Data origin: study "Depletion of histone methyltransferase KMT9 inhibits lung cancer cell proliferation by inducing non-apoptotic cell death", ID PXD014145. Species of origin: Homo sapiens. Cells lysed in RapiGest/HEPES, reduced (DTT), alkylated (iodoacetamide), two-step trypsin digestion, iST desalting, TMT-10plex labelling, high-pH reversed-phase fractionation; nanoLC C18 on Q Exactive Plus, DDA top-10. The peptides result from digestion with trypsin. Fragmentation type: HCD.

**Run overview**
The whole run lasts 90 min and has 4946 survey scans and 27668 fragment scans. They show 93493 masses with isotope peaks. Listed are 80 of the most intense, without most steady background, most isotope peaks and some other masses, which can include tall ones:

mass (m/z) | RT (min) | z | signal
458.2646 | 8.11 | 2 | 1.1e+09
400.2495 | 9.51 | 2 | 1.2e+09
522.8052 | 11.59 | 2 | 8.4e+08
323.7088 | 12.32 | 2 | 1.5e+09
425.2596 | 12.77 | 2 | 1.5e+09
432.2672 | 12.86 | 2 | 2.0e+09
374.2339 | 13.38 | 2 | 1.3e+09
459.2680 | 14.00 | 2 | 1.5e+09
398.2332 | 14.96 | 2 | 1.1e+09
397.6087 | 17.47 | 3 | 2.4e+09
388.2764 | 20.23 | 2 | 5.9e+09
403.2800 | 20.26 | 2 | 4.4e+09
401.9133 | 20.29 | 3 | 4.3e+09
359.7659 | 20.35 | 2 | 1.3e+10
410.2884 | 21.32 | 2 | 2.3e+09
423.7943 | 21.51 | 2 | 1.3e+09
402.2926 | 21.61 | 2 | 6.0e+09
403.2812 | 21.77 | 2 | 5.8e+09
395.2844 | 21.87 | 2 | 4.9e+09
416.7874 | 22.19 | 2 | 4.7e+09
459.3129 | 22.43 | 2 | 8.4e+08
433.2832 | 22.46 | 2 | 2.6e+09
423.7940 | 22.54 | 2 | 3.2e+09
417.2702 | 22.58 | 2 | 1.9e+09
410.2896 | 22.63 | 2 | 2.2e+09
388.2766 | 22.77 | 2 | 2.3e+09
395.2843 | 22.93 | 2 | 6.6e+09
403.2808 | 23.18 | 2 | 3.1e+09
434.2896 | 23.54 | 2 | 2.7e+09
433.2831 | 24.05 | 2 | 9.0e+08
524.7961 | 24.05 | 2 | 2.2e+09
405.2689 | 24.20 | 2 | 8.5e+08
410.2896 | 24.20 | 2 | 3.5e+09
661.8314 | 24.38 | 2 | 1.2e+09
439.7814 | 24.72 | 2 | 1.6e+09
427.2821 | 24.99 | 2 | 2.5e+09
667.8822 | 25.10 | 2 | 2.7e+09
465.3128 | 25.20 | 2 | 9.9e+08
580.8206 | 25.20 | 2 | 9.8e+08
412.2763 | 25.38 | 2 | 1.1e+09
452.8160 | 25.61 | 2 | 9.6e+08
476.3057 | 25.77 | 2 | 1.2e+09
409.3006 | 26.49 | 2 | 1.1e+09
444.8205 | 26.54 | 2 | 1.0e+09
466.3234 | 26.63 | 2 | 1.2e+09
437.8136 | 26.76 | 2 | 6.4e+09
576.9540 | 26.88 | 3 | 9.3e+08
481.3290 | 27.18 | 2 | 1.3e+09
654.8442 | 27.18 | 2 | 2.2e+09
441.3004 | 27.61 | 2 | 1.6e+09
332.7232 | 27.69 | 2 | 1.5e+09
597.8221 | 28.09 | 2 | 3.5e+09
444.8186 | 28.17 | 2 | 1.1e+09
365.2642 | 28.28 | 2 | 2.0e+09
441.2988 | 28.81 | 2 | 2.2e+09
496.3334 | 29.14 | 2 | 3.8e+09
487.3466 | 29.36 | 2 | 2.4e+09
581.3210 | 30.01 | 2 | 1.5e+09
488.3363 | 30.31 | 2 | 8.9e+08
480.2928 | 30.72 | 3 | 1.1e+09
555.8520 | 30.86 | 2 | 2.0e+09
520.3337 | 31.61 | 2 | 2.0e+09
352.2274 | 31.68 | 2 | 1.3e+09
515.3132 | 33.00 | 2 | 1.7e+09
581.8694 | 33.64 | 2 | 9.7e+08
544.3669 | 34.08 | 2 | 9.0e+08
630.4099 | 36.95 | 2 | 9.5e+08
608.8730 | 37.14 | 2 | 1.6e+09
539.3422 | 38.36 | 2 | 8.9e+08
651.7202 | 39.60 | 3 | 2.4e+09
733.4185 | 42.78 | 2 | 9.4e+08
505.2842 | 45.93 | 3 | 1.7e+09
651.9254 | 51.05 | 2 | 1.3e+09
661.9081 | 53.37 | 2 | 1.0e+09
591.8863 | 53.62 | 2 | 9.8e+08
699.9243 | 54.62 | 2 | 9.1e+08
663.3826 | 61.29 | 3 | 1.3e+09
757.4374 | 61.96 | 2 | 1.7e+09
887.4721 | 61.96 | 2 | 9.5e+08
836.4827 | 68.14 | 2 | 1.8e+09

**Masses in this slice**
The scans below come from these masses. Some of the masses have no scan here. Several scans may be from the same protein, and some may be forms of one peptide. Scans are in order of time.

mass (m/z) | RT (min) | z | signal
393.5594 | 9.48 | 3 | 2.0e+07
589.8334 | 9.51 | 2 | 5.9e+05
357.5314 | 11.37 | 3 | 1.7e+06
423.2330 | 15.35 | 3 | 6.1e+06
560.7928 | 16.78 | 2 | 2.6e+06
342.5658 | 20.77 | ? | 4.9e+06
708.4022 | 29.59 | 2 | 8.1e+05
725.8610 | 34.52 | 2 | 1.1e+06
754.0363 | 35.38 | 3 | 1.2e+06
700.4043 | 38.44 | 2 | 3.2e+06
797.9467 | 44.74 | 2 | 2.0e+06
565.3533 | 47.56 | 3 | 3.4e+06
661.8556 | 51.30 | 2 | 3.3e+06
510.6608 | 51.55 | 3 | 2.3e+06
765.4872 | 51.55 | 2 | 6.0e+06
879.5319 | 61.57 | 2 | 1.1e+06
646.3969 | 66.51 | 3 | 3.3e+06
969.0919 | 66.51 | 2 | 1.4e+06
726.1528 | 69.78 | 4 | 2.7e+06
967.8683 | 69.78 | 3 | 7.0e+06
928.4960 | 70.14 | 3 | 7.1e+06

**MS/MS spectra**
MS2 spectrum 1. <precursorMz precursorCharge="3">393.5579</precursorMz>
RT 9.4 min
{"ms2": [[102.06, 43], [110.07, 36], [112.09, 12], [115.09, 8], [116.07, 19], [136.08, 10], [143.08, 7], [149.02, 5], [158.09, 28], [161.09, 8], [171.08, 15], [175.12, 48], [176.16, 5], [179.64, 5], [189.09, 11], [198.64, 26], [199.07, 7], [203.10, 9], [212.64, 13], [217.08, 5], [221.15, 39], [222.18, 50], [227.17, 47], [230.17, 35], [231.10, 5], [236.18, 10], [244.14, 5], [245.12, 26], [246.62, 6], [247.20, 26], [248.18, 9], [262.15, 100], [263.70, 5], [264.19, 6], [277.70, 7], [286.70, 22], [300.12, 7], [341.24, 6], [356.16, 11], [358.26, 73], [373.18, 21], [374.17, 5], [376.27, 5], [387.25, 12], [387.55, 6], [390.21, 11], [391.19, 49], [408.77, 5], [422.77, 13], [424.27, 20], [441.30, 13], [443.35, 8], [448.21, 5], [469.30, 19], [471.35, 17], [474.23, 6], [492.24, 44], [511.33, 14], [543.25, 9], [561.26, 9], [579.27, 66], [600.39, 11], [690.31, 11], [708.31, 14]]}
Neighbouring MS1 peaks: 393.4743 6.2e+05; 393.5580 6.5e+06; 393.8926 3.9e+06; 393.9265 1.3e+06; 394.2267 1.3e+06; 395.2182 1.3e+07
Candidates, best first:
* [+229.1629]-KLESTESR - good, 85%
* K[+229.1629]LESTESR - speculative, 10%
The doubt is over which residue is modified.
Annotated peaks (first sequence): immonium E = 102.06; immonium R-NH3 = 112.09; y1-NH3 = 158.09; internal-ST-CO = 161.09; internal-ST-H2O = 171.08; y1 = 175.12; b1^2+ = 179.64; internal-ST = 189.09; internal-ES-H2O = 199.07; internal-TE-CO = 203.10; internal-ES = 217.08; b2-H2O^2+ = 227.17; intact tag = 230.17; internal-TE = 231.10; b2^2+ = 236.18; y2-H2O = 244.14; y2-NH3 = 245.12; y4^2+ = 246.62; y2 = 262.15; b1 = 358.26; y3-H2O = 373.18; y3-NH3 = 374.17; parent-H2O^3+ = 387.55; y3 = 391.19; a2 = 443.35; b2 = 471.35; y4-H2O = 474.23; y4 = 492.24; y5-H2O = 561.26; y5 = 579.27; b3 = 600.39; y6-H2O = 690.31; y6 = 708.31

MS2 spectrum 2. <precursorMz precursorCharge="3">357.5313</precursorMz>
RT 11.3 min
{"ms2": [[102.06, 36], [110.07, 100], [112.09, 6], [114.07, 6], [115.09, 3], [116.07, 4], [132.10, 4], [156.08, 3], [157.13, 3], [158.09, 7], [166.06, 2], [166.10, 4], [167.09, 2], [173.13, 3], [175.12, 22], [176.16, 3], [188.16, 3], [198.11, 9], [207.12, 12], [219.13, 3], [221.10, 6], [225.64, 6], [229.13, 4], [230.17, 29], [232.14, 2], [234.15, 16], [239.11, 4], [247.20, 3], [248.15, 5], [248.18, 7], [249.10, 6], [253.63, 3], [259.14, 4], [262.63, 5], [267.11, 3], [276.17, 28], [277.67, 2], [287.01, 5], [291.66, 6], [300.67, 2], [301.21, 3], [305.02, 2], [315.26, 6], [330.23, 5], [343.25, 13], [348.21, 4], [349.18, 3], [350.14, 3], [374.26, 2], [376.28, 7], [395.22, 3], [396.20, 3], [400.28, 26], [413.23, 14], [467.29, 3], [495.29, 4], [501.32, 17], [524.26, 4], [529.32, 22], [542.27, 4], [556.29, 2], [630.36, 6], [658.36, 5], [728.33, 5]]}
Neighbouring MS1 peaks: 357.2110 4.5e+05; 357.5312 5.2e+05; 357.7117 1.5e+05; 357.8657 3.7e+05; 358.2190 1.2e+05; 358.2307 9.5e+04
Candidates, best first:
* [+229.1629]-LGEEHTR - firm, 99%
Annotated peaks: immonium E = 102.06; immonium H = 110.07; immonium R-NH3 = 112.09; y1-NH3 = 158.09; y1 = 175.12; y3-H2O^2+ = 198.11; y3^2+ = 207.12; internal-HT-H2O = 221.10; intact tag = 230.17; internal-HT = 239.11; internal-EH-H2O = 249.10; y2-NH3 = 259.14; y4-H2O^2+ = 262.63; internal-EH = 267.11; y2 = 276.17; a1 = 315.26; b1 = 343.25; y3-H2O = 395.22; y3-NH3 = 396.20; b2 = 400.28; y3 = 413.23; a3 = 501.32; y4-H2O = 524.26; b3 = 529.32; y4 = 542.27; a4 = 630.36; b4 = 658.36; y6 = 728.33

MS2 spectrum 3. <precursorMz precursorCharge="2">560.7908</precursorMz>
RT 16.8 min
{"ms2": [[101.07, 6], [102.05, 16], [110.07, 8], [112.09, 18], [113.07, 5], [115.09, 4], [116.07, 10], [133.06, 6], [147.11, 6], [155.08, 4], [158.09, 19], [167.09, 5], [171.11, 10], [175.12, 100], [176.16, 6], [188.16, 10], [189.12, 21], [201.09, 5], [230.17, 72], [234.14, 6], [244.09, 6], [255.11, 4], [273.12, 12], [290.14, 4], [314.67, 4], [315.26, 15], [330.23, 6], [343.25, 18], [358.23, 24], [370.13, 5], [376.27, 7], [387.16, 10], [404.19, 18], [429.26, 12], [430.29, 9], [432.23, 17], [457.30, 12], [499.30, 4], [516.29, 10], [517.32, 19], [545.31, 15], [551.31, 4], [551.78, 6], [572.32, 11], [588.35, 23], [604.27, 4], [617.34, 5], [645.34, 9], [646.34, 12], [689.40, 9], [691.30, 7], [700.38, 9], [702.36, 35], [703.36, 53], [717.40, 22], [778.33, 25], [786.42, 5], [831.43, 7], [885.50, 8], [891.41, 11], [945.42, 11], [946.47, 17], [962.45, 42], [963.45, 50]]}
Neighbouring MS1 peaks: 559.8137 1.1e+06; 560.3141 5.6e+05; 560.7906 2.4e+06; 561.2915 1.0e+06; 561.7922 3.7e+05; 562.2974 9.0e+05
Candidates, best first:
* [+229.1629]-LSSAENDR - good, 90%
Annotated peaks: immonium E = 102.05; immonium R-NH3 = 112.09; y1-NH3 = 158.09; y1 = 175.12; intact tag = 230.17; y2-NH3 = 273.12; y2 = 290.14; a1 = 315.26; b1 = 343.25; y3-NH3 = 387.16; y3 = 404.19; b2 = 430.29; b3-H2O = 499.30; b3 = 517.32; parent-H2O^2+ = 551.78; b4 = 588.35; y5 = 604.27; a5 = 689.40; y6 = 691.30; b5 = 717.40; y7 = 778.33; b6 = 831.43; b7 = 946.47

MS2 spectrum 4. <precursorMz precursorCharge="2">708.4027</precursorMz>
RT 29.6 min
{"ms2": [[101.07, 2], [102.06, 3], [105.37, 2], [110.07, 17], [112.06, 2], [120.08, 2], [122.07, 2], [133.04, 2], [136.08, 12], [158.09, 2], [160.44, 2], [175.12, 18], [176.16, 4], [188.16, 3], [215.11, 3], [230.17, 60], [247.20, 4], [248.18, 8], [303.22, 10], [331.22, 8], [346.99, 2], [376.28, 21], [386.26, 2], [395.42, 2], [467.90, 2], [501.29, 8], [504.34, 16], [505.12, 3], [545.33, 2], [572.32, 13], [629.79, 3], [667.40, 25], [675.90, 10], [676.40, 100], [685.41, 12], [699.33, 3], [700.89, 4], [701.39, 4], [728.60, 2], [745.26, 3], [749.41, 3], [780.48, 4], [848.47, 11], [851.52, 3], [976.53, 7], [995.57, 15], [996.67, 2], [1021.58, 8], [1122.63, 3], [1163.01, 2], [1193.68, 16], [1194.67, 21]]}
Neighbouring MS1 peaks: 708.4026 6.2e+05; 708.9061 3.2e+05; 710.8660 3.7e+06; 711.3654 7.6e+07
Candidates, best first:
* [+229.1629]-TM[+15.9949]SAIYQK[+229.1629] - firm, 99%
Annotated peaks: immonium Q = 101.07; immonium Y = 136.08; intact tag = 230.17; a1 = 303.22; b1 = 331.22; y1 = 376.28; b3-CH4SO = 501.29; y2 = 504.34; b4-CH4SO = 572.32; y3 = 667.40; parent-CH4SO^2+ = 676.40; b5-CH4SO = 685.41; b5 = 749.41; y4 = 780.48; b6-CH4SO = 848.47; y5 = 851.52; b7-CH4SO = 976.53; y7-CH4SO = 1021.58

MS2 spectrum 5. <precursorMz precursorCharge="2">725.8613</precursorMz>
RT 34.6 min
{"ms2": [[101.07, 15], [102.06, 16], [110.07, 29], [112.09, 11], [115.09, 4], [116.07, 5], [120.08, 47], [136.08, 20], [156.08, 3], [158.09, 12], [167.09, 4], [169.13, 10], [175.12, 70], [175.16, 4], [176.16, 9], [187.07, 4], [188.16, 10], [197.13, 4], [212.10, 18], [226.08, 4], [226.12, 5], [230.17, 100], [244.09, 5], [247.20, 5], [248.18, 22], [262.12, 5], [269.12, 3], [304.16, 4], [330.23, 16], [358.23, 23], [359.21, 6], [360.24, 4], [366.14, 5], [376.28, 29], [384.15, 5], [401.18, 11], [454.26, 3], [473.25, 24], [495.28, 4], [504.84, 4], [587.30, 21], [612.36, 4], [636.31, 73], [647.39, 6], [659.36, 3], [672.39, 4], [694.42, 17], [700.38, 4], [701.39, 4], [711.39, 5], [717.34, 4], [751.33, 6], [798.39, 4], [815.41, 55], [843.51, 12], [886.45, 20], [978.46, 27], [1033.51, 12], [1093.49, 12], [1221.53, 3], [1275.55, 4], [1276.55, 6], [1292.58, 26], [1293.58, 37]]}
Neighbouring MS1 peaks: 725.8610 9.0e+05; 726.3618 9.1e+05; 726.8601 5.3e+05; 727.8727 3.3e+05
Candidates, best first:
* [+229.1629]-QDNLDAFNER - firm, 99%
Annotated peaks: immonium Q = 101.07; immonium E = 102.06; immonium R-NH3 = 112.09; immonium F = 120.08; y1-NH3 = 158.09; y1 = 175.12; internal-DA = 187.07; internal-NE-H2O = 226.08; intact tag = 230.17; internal-NE = 244.09; internal-FN = 262.12; y2 = 304.16; a1 = 330.23; b1 = 358.23; y3-NH3 = 401.18; b2 = 473.25; b3 = 587.30; y5 = 636.31; a4 = 672.39; b4 = 700.38; parent-NH3^2+ = 717.34; y6 = 751.33; b5-NH3 = 798.39; b5 = 815.41; b6 = 886.45; y8 = 978.46; b7 = 1033.51; y9 = 1093.49

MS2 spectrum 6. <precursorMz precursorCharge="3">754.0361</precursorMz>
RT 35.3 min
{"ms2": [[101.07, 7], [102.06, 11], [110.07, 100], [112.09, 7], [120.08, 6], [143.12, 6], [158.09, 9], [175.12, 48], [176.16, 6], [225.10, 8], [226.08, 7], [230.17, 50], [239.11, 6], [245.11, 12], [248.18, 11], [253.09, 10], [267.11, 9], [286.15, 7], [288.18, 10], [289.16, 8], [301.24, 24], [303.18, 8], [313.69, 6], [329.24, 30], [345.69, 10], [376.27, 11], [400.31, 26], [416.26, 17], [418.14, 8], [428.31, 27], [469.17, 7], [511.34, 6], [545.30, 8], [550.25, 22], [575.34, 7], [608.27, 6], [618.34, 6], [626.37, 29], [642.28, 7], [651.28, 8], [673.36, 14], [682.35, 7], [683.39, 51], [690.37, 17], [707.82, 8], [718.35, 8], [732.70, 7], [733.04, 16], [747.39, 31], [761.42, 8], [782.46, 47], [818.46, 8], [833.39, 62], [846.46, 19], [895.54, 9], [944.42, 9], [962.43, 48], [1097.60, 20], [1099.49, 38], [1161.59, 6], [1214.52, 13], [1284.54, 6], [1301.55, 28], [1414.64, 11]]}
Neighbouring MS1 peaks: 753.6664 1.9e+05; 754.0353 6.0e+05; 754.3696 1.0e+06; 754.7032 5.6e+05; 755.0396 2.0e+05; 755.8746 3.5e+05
Candidates, best first:
* [+229.1629]-VVM[+15.9949]DGVISDHEC[+57.0215]QELQR - firm, 99%
Annotated peaks: immonium Q = 101.07; immonium E = 102.06; immonium H = 110.07; immonium R-NH3 = 112.09; y1-NH3 = 158.09; y1 = 175.12; internal-DH-CO = 225.10; intact tag = 230.17; internal-HE-CO = 239.11; internal-DH = 253.09; internal-HE = 267.11; y2-NH3 = 286.15; a1 = 301.24; y2 = 303.18; b1 = 329.24; a2 = 400.31; y3 = 416.26; internal-EC[+57.0215]Q = 418.14; b2 = 428.31; internal-SDHE = 469.17; b3-CH4SO = 511.34; y4 = 545.30; y8^2+ = 550.25; b3 = 575.34; b4-CH4SO = 626.37; y10-H2O^2+ = 642.28; y10^2+ = 651.28; y5 = 673.36; b5-CH4SO = 683.39; b4 = 690.37; y11^2+ = 707.82; parent-CH4SO^3+ = 732.70; parent-CH4SO^3+ M+1 = 733.04; b5 = 747.39; b6-CH4SO = 782.46; a6 = 818.46; y6 = 833.39; b6 = 846.46; b7-CH4SO = 895.54; y7-H2O = 944.42; y7 = 962.43; b9-CH4SO = 1097.60; y8 = 1099.49; b9 = 1161.59; y9 = 1214.52; y10-NH3 = 1284.54; y10 = 1301.55; y11 = 1414.64

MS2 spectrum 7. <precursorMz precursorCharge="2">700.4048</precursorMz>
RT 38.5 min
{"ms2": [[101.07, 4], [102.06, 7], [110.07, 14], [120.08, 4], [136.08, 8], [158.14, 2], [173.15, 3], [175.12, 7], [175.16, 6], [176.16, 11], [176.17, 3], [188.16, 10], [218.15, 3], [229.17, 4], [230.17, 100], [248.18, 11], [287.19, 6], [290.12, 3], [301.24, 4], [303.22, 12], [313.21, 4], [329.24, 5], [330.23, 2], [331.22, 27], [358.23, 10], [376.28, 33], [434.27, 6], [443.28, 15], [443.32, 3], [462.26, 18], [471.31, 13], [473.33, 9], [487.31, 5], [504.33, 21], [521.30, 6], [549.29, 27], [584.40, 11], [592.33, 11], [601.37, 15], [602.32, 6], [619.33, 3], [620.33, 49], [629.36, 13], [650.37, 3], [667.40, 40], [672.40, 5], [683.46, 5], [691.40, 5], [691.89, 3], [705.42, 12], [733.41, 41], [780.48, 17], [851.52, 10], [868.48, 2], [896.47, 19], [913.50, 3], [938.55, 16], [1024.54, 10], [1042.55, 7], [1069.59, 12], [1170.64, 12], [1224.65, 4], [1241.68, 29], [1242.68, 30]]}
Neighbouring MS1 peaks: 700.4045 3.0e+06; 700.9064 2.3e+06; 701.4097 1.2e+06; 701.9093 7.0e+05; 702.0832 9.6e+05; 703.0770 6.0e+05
Relative to scan 4, the neutral mass is about 16.00 Da lighter. Shared peaks include that scan's b1, y1, y2, y3, y4 and y5. Shifted by that mass: that scan's b5 to 733.41.
Candidates, best first:
* [+229.1629]-TMSAIYQK[+229.1629] - firm, 99%
Annotated peaks: immonium Q = 101.07; immonium Y = 136.08; intact tag = 230.17; internal-MSA = 290.12; a1 = 303.22; b1 = 331.22; y1 = 376.28; a2 = 434.27; b2 = 462.26; y2-NH3 = 487.31; y2 = 504.33; a3 = 521.30; b3 = 549.29; a4 = 592.33; b4-H2O = 602.32; b4 = 620.33; y3-NH3 = 650.37; y3 = 667.40; parent-H2O^2+ = 691.40; parent-NH3^2+ = 691.89; a5 = 705.42; b5 = 733.41; y4 = 780.48; y5 = 851.52; a6 = 868.48; b6 = 896.47; y6 = 938.55; b7 = 1024.54; y7 = 1069.59

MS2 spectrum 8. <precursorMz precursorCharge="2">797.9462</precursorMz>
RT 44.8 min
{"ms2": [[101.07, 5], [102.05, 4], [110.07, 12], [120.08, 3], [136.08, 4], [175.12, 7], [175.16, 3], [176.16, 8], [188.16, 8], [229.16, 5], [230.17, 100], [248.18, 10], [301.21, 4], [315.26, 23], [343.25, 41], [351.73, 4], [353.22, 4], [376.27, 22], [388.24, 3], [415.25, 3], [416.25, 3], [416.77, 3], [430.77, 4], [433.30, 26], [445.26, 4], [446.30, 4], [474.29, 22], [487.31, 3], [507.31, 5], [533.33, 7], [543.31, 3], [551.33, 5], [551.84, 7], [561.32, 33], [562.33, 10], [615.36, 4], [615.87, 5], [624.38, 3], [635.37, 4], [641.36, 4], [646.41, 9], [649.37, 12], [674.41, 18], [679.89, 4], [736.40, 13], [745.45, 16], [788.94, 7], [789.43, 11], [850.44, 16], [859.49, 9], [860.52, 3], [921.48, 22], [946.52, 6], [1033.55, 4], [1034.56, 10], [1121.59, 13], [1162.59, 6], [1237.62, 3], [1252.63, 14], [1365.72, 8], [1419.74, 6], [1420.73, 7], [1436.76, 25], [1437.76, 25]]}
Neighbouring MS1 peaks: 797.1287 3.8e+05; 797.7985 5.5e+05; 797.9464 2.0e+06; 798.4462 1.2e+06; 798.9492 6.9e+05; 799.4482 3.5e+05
Candidates, best first:
* [+229.1629]-LMSLANSSEGK[+229.1629] - firm, 99%
Annotated peaks: immonium E = 102.05; intact tag = 230.17; a1 = 315.26; b1 = 343.25; y1 = 376.27; y2 = 433.30; a2 = 446.30; b2 = 474.29; a3 = 533.33; b3-H2O = 543.31; b3 = 561.32; y3 = 562.33; a4 = 646.41; y4 = 649.37; b4 = 674.41; y5 = 736.40; b5 = 745.45; parent-H2O^2+ = 788.94; parent-NH3^2+ = 789.43; y6 = 850.44; b6 = 859.49; y7 = 921.48; b7 = 946.52; b8 = 1033.55; y8 = 1034.56; y9 = 1121.59; b9 = 1162.59; y10 = 1252.63

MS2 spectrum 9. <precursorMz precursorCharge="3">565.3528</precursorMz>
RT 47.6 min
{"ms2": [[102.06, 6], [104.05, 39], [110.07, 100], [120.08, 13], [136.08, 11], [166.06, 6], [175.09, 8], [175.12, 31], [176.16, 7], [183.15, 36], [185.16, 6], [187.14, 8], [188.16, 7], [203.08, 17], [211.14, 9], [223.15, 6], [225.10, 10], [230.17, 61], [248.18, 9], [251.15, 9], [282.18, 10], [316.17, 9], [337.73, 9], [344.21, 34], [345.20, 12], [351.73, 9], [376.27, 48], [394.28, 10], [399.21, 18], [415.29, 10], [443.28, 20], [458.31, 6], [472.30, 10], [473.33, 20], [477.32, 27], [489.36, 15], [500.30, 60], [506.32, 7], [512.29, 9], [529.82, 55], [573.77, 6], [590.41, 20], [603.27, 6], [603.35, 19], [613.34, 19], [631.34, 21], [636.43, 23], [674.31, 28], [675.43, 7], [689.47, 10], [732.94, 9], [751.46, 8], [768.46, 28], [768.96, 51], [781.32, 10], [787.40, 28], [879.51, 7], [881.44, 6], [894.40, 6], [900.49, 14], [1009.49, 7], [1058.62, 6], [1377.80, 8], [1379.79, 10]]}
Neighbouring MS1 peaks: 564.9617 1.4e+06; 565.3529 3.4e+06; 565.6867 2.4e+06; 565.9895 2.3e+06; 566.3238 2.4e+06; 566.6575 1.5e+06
Candidates, best first:
* [+229.1629]-DK[+229.1629]IQDFLK[+229.1629] - firm, 99%
Annotated peaks: immonium F = 120.08; intact tag = 230.17; b1 = 345.20; b2^2+ = 351.73; y1 = 376.27; b4^2+ = 472.30; y2 = 489.36; b5^2+ = 529.82; b6^2+ = 603.35; y3 = 636.43; y7^2+ = 675.43; y4 = 751.46; y5 = 879.51; b5 = 1058.62

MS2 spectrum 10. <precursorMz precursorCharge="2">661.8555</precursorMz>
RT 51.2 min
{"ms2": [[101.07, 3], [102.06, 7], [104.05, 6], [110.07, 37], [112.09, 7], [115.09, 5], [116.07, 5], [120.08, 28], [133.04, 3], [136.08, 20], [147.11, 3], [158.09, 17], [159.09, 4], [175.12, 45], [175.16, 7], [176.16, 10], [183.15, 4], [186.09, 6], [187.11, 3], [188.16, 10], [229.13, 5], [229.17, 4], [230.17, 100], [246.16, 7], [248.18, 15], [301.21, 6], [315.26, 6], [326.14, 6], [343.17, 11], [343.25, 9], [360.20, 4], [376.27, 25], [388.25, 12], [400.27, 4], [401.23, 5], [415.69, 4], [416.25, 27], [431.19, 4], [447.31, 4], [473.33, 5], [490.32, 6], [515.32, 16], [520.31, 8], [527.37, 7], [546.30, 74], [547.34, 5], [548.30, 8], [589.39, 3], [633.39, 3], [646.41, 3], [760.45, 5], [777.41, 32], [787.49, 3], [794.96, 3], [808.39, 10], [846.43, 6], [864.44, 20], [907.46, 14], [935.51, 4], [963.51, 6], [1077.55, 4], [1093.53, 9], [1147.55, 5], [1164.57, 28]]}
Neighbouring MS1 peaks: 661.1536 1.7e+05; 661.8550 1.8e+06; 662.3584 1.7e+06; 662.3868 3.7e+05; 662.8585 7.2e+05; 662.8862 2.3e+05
Candidates, best first:
* [+229.1629]-WVFDSVNAR - firm, 99%
Annotated peaks: immonium R-NH3 = 112.09; immonium F = 120.08; y1-NH3 = 158.09; immonium W = 159.09; y1 = 175.12; internal-NA = 186.09; internal-SV = 187.11; y2-NH3 = 229.13; intact tag = 230.17; y2 = 246.16; y3-NH3 = 343.17; y3 = 360.20; a1 = 388.25; b1 = 416.25; b2 = 515.32; y5 = 546.30; b4 = 777.41; y7 = 808.39; b5-H2O = 846.43; b5 = 864.44; y8 = 907.46; a6 = 935.51; b6 = 963.51; b7 = 1077.55

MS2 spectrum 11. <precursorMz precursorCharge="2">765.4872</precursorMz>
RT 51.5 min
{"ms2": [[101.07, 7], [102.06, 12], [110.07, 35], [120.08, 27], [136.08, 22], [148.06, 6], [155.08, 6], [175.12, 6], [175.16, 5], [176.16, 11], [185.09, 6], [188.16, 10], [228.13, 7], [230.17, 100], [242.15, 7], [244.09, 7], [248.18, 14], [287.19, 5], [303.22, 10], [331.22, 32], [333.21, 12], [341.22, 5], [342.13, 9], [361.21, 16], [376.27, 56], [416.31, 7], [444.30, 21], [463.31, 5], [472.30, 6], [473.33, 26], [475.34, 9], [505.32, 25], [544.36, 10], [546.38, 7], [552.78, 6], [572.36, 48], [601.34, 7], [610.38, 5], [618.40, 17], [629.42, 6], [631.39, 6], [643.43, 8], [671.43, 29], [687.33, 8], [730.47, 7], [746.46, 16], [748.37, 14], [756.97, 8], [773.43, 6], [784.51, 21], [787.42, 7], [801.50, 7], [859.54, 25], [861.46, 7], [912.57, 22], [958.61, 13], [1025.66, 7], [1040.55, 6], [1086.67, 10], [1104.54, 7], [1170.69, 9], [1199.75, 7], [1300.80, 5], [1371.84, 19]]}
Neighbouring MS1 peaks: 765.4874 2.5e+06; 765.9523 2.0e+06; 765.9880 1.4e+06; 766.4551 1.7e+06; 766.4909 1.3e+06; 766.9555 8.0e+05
Candidates, best first:
* [+229.1629]-TIQVLQIEK[+229.1629] - firm, 99%
Annotated peaks: immonium Q = 101.07; immonium E = 102.06; internal-QV = 228.13; intact tag = 230.17; internal-IQ = 242.15; a1 = 303.22; b1 = 331.22; internal-IQV = 341.22; y1 = 376.27; a2 = 416.31; b2 = 444.30; y2 = 505.32; a3 = 544.36; b3 = 572.36; y3 = 618.40; a4 = 643.43; b4 = 671.43; y4 = 746.46; parent-NH3^2+ = 756.97; b5 = 784.51; y5 = 859.54; b6 = 912.57; y6 = 958.61; b7 = 1025.66; y7 = 1086.67; y8 = 1199.75

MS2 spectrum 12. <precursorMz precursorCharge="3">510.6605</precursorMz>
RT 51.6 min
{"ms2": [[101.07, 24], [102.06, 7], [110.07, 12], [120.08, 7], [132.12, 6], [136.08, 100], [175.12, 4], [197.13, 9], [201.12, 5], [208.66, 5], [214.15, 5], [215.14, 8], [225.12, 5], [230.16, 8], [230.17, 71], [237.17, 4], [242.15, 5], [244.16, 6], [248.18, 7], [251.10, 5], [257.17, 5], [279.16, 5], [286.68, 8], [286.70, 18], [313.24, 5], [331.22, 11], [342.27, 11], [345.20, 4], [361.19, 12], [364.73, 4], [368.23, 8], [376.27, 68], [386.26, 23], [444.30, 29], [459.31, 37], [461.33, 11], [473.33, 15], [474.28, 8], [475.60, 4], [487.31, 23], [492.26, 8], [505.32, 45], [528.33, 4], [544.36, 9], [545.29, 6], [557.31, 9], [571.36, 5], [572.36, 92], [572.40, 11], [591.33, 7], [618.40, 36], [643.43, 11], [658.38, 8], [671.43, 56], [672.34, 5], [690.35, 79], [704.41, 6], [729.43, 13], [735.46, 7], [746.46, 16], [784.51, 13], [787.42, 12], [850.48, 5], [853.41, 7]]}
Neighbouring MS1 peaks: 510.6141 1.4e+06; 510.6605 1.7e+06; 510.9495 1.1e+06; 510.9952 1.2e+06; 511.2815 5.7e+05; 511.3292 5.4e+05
The same neutral mass as scan 11, at another charge and at about the same time. Recurring here: scan 11's b2, b3, b4, b5, y1, y2, y3 and y4.
Candidates, best first:
* [+229.1629]-TIQVLQIEK[+229.1629] - firm, 99%
Annotated peaks: immonium Q = 101.07; immonium E = 102.06; intact tag = 230.17; y2-H2O^2+ = 244.16; b1 = 331.22; y4-H2O^2+ = 364.73; y1 = 376.27; b2 = 444.30; y2-H2O = 487.31; y2 = 505.32; a3 = 544.36; b3 = 572.36; y3 = 618.40; a4 = 643.43; b4 = 671.43; y4-NH3 = 729.43; y4 = 746.46; b5 = 784.51

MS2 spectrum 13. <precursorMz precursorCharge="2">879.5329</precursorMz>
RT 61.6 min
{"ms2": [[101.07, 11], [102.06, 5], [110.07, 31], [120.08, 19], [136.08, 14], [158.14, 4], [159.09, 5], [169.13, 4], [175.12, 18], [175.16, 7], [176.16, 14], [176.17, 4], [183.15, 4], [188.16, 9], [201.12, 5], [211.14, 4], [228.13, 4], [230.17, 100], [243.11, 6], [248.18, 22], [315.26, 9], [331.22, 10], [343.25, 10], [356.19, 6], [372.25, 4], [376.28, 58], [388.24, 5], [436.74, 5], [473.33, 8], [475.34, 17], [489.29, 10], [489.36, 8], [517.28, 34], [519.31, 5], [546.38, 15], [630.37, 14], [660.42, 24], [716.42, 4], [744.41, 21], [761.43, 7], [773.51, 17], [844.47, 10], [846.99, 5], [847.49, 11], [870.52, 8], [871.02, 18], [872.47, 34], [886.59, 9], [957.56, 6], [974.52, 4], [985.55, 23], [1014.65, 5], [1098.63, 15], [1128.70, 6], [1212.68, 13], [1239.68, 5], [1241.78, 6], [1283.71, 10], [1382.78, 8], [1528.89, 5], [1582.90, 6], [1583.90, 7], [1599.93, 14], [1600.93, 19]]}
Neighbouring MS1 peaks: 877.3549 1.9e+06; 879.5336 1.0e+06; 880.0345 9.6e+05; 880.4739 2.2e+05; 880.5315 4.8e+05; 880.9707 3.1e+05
Candidates, best first:
* [+229.1629]-TGELNQLLNAVK[+229.1629] - firm, 99%
Annotated peaks: immonium Q = 101.07; immonium E = 102.06; internal-LN = 228.13; intact tag = 230.17; internal-NQ = 243.11; b1 = 331.22; internal-LNQ = 356.19; y1 = 376.28; b2 = 388.24; y2 = 475.34; a3 = 489.29; b3 = 517.28; y3 = 546.38; b4 = 630.37; y4 = 660.42; a5 = 716.42; b5 = 744.41; y5 = 773.51; a6 = 844.47; parent-H2O^2+ = 870.52; parent-NH3^2+ = 871.02; b6 = 872.47; y6 = 886.59; a7 = 957.56; b7 = 985.55; y7 = 1014.65; b8 = 1098.63; y8 = 1128.70; b9 = 1212.68; y9 = 1241.78; b10 = 1283.71; b11 = 1382.78

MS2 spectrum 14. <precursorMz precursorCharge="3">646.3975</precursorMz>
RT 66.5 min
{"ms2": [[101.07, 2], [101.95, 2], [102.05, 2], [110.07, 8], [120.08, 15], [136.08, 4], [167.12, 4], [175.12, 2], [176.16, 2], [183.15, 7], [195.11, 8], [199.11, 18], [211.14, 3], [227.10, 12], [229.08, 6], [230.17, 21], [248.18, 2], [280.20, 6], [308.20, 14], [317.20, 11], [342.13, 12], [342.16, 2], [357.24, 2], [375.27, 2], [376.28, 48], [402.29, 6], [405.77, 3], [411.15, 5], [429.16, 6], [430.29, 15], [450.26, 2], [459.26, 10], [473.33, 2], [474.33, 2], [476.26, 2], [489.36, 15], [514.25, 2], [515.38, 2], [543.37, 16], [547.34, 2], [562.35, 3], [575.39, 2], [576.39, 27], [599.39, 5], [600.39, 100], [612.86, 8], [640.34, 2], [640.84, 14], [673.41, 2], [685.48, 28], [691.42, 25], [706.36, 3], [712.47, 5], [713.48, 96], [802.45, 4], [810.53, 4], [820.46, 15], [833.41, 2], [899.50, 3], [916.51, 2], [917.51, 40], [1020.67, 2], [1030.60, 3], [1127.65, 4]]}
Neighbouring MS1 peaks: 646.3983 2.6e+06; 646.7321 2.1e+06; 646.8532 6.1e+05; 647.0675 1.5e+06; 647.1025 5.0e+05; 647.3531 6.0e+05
Candidates, best first:
* [+229.1629]-SILGLPPLPEDSIK[+229.1629] - firm, 99%
Annotated peaks: immonium E = 102.05; internal-PP-CO = 167.12; internal-LP-CO = 183.15; internal-PP = 195.11; internal-PE-CO = 199.11; internal-LP = 211.14; internal-PE = 227.10; intact tag = 230.17; internal-LPP = 308.20; b1 = 317.20; internal-PED = 342.13; y1 = 376.28; a2 = 402.29; internal-PEDS = 429.16; b2 = 430.29; y6-H2O^2+ = 450.26; y6^2+ = 459.26; y2 = 489.36; a3 = 515.38; b3 = 543.37; y3 = 576.39; b4 = 600.39; y9^2+ = 612.86; y4-H2O = 673.41; a5 = 685.48; y4 = 691.42; b5 = 713.48; y5-H2O = 802.45; b6 = 810.53; y5 = 820.46; y6-H2O = 899.50; y6 = 917.51; b8 = 1020.67; y7 = 1030.60; y8 = 1127.65

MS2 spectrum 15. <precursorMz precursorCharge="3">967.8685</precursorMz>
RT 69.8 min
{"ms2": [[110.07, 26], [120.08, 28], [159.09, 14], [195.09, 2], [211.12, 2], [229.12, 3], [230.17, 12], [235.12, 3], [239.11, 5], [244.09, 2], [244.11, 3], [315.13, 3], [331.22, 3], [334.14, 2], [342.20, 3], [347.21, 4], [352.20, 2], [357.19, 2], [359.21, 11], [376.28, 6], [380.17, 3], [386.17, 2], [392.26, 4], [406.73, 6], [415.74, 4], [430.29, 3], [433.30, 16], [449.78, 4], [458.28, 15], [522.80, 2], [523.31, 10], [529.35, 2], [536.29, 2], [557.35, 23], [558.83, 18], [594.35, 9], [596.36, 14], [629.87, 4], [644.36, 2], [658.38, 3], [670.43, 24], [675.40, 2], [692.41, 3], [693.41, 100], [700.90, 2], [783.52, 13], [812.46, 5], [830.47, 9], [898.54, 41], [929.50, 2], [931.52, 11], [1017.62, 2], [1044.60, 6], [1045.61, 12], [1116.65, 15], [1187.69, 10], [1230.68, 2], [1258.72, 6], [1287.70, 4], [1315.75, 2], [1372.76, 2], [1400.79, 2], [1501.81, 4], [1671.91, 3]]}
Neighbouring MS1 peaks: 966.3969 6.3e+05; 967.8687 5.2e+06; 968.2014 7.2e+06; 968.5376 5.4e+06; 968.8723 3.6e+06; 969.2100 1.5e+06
Candidates, best first:
* [+229.1629]-EVVLLDFAAAGGELGWLTHPYGK[+229.1629] - firm, 99%
Annotated peaks: immonium H = 110.07; immonium F = 120.08; immonium W = 159.09; internal-TH-CO = 211.12; internal-LD = 229.12; intact tag = 230.17; internal-HP = 235.12; internal-TH = 239.11; internal-GGE = 244.09; internal-GW = 244.11; internal-AGGE = 315.13; a1 = 331.22; internal-DFA = 334.14; internal-LLD = 342.20; y4^2+ = 347.21; internal-LTH = 352.20; internal-LGW = 357.19; b1 = 359.21; y1 = 376.28; y5^2+ = 415.74; a2 = 430.29; y2 = 433.30; b2 = 458.28; y7^2+ = 522.80; a3 = 529.35; b3 = 557.35; y3 = 596.36; y9^2+ = 644.36; b4 = 670.43; y4-H2O = 675.40; y4 = 693.41; y10^2+ = 700.90; b5 = 783.52; y5 = 830.47; b6 = 898.54; y6 = 931.52; a7 = 1017.62; y7 = 1044.60; b7 = 1045.61; b8 = 1116.65; b9 = 1187.69; y8 = 1230.68; b10 = 1258.72; y9 = 1287.70; b11 = 1315.75; b12 = 1372.76; y10 = 1400.79; b13 = 1501.81; b15 = 1671.91

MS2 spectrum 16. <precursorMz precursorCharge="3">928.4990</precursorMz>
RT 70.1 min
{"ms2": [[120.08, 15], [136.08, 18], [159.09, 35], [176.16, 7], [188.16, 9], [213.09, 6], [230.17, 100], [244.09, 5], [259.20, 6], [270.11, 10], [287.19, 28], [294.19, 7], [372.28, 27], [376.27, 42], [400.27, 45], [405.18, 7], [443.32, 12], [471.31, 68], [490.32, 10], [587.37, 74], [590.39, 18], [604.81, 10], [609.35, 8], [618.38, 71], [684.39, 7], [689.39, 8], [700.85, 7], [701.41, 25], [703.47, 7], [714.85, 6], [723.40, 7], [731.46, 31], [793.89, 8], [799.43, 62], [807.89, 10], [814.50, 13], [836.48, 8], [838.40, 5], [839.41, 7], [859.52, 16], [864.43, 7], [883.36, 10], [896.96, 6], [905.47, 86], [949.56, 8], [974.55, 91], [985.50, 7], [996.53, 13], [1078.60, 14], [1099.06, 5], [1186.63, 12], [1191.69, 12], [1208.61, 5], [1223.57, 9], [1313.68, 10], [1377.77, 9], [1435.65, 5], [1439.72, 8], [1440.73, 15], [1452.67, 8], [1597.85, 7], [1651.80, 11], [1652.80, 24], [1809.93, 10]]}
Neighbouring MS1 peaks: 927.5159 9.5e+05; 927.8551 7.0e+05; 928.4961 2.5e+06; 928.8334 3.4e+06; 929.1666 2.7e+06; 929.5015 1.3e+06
Candidates, best first:
* [+229.1629]-GLAFIQDPDGYWIEILNPNK[+229.1629] with a sodium ion in place of a proton (+21.982 Da) (unlocalised) - good, 90%
Annotated peaks: immonium F = 120.08; immonium Y = 136.08; immonium W = 159.09; internal-DP = 213.09; intact tag = 230.17; internal-QD = 244.09; a1 = 259.20; internal-PDG = 270.11; b1 = 287.19; y3^2+ = 294.19; a2 = 372.28; y1 = 376.27; b2 = 400.27; a3 = 443.32; b3 = 471.31; y2 = 490.32; y3 = 587.37; a4 = 590.39; b4 = 618.38; y4-NH3 = 684.39; y9^2+ = 689.39; y4 = 701.41; a5 = 703.47; b5 = 731.46; y11^2+ = 799.43; y5 = 814.50; b6 = 859.52; y13-NH3^2+ = 896.96; y13^2+ = 905.47; b7 = 974.55; y7 = 1078.60; b9 = 1186.63; y8 = 1191.69; y9 = 1377.77; y11 = 1597.85; y13 = 1809.93

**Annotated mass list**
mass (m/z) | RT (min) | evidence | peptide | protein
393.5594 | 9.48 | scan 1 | [+229.1629]-KLESTESR (site uncertain) | LMNA
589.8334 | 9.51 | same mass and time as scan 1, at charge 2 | [+229.1629]-KLESTESR (site uncertain) | LMNA
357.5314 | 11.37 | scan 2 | [+229.1629]-LGEEHTR | P3H1
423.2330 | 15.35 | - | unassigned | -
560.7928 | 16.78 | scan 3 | [+229.1629]-LSSAENDR | TRIP11
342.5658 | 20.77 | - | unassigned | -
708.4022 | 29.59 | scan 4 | [+229.1629]-TM[+15.9949]SAIYQK[+229.1629] | STRIP1 (or a close relative)
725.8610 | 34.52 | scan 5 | [+229.1629]-QDNLDAFNER | STRIP1
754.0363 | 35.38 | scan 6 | [+229.1629]-VVM[+15.9949]DGVISDHEC[+57.0215]QELQR | P3H1
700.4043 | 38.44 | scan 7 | [+229.1629]-TMSAIYQK[+229.1629] | STRIP1 (or a close relative)
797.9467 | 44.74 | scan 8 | [+229.1629]-LMSLANSSEGK[+229.1629] | TRIP11
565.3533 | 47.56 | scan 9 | [+229.1629]-DK[+229.1629]IQDFLK[+229.1629] | PRIM2
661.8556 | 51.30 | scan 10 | [+229.1629]-WVFDSVNAR | PES1
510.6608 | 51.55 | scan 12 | [+229.1629]-TIQVLQIEK[+229.1629] | TRIP11
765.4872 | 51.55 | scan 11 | [+229.1629]-TIQVLQIEK[+229.1629] | TRIP11
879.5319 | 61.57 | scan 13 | [+229.1629]-TGELNQLLNAVK[+229.1629] | TRIP11
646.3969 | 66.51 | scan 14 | [+229.1629]-SILGLPPLPEDSIK[+229.1629] | STRIP1
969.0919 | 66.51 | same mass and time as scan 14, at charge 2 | [+229.1629]-SILGLPPLPEDSIK[+229.1629] | STRIP1
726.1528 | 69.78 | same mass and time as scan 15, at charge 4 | [+229.1629]-EVVLLDFAAAGGELGWLTHPYGK[+229.1629] | EPHA2
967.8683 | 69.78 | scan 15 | [+229.1629]-EVVLLDFAAAGGELGWLTHPYGK[+229.1629] | EPHA2
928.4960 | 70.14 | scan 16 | [+229.1629]-GLAFIQDPDGYWIEILNPNK[+229.1629] and a sodium ion in place of a proton (+21.982 Da), position not fixed by the fragments | GLO1

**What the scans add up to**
- Scans 2 and 6: 2 peptides of Prolyl 3-hydroxylase 1 (P3H1, Q32P28). These scans cover residues 348-354 and 472-488 of its 736 residues.
- Scans 3, 8, 11, 12 and 13: 4 peptides of Thyroid receptor-interacting protein 11 (TRIP11, Q15643). These scans cover residues 293-301, 322-329, 1522-1533 and 1768-1778 of its 1979 residues.
- Scans 4, 5, 7 and 14: 3 peptides of Striatin-interacting protein 1 (STRIP1, Q5VSL9). These scans cover residues 313-326, 361-370 and 735-742 of its 837 residues. 1 of the peptides could also come from a close relative.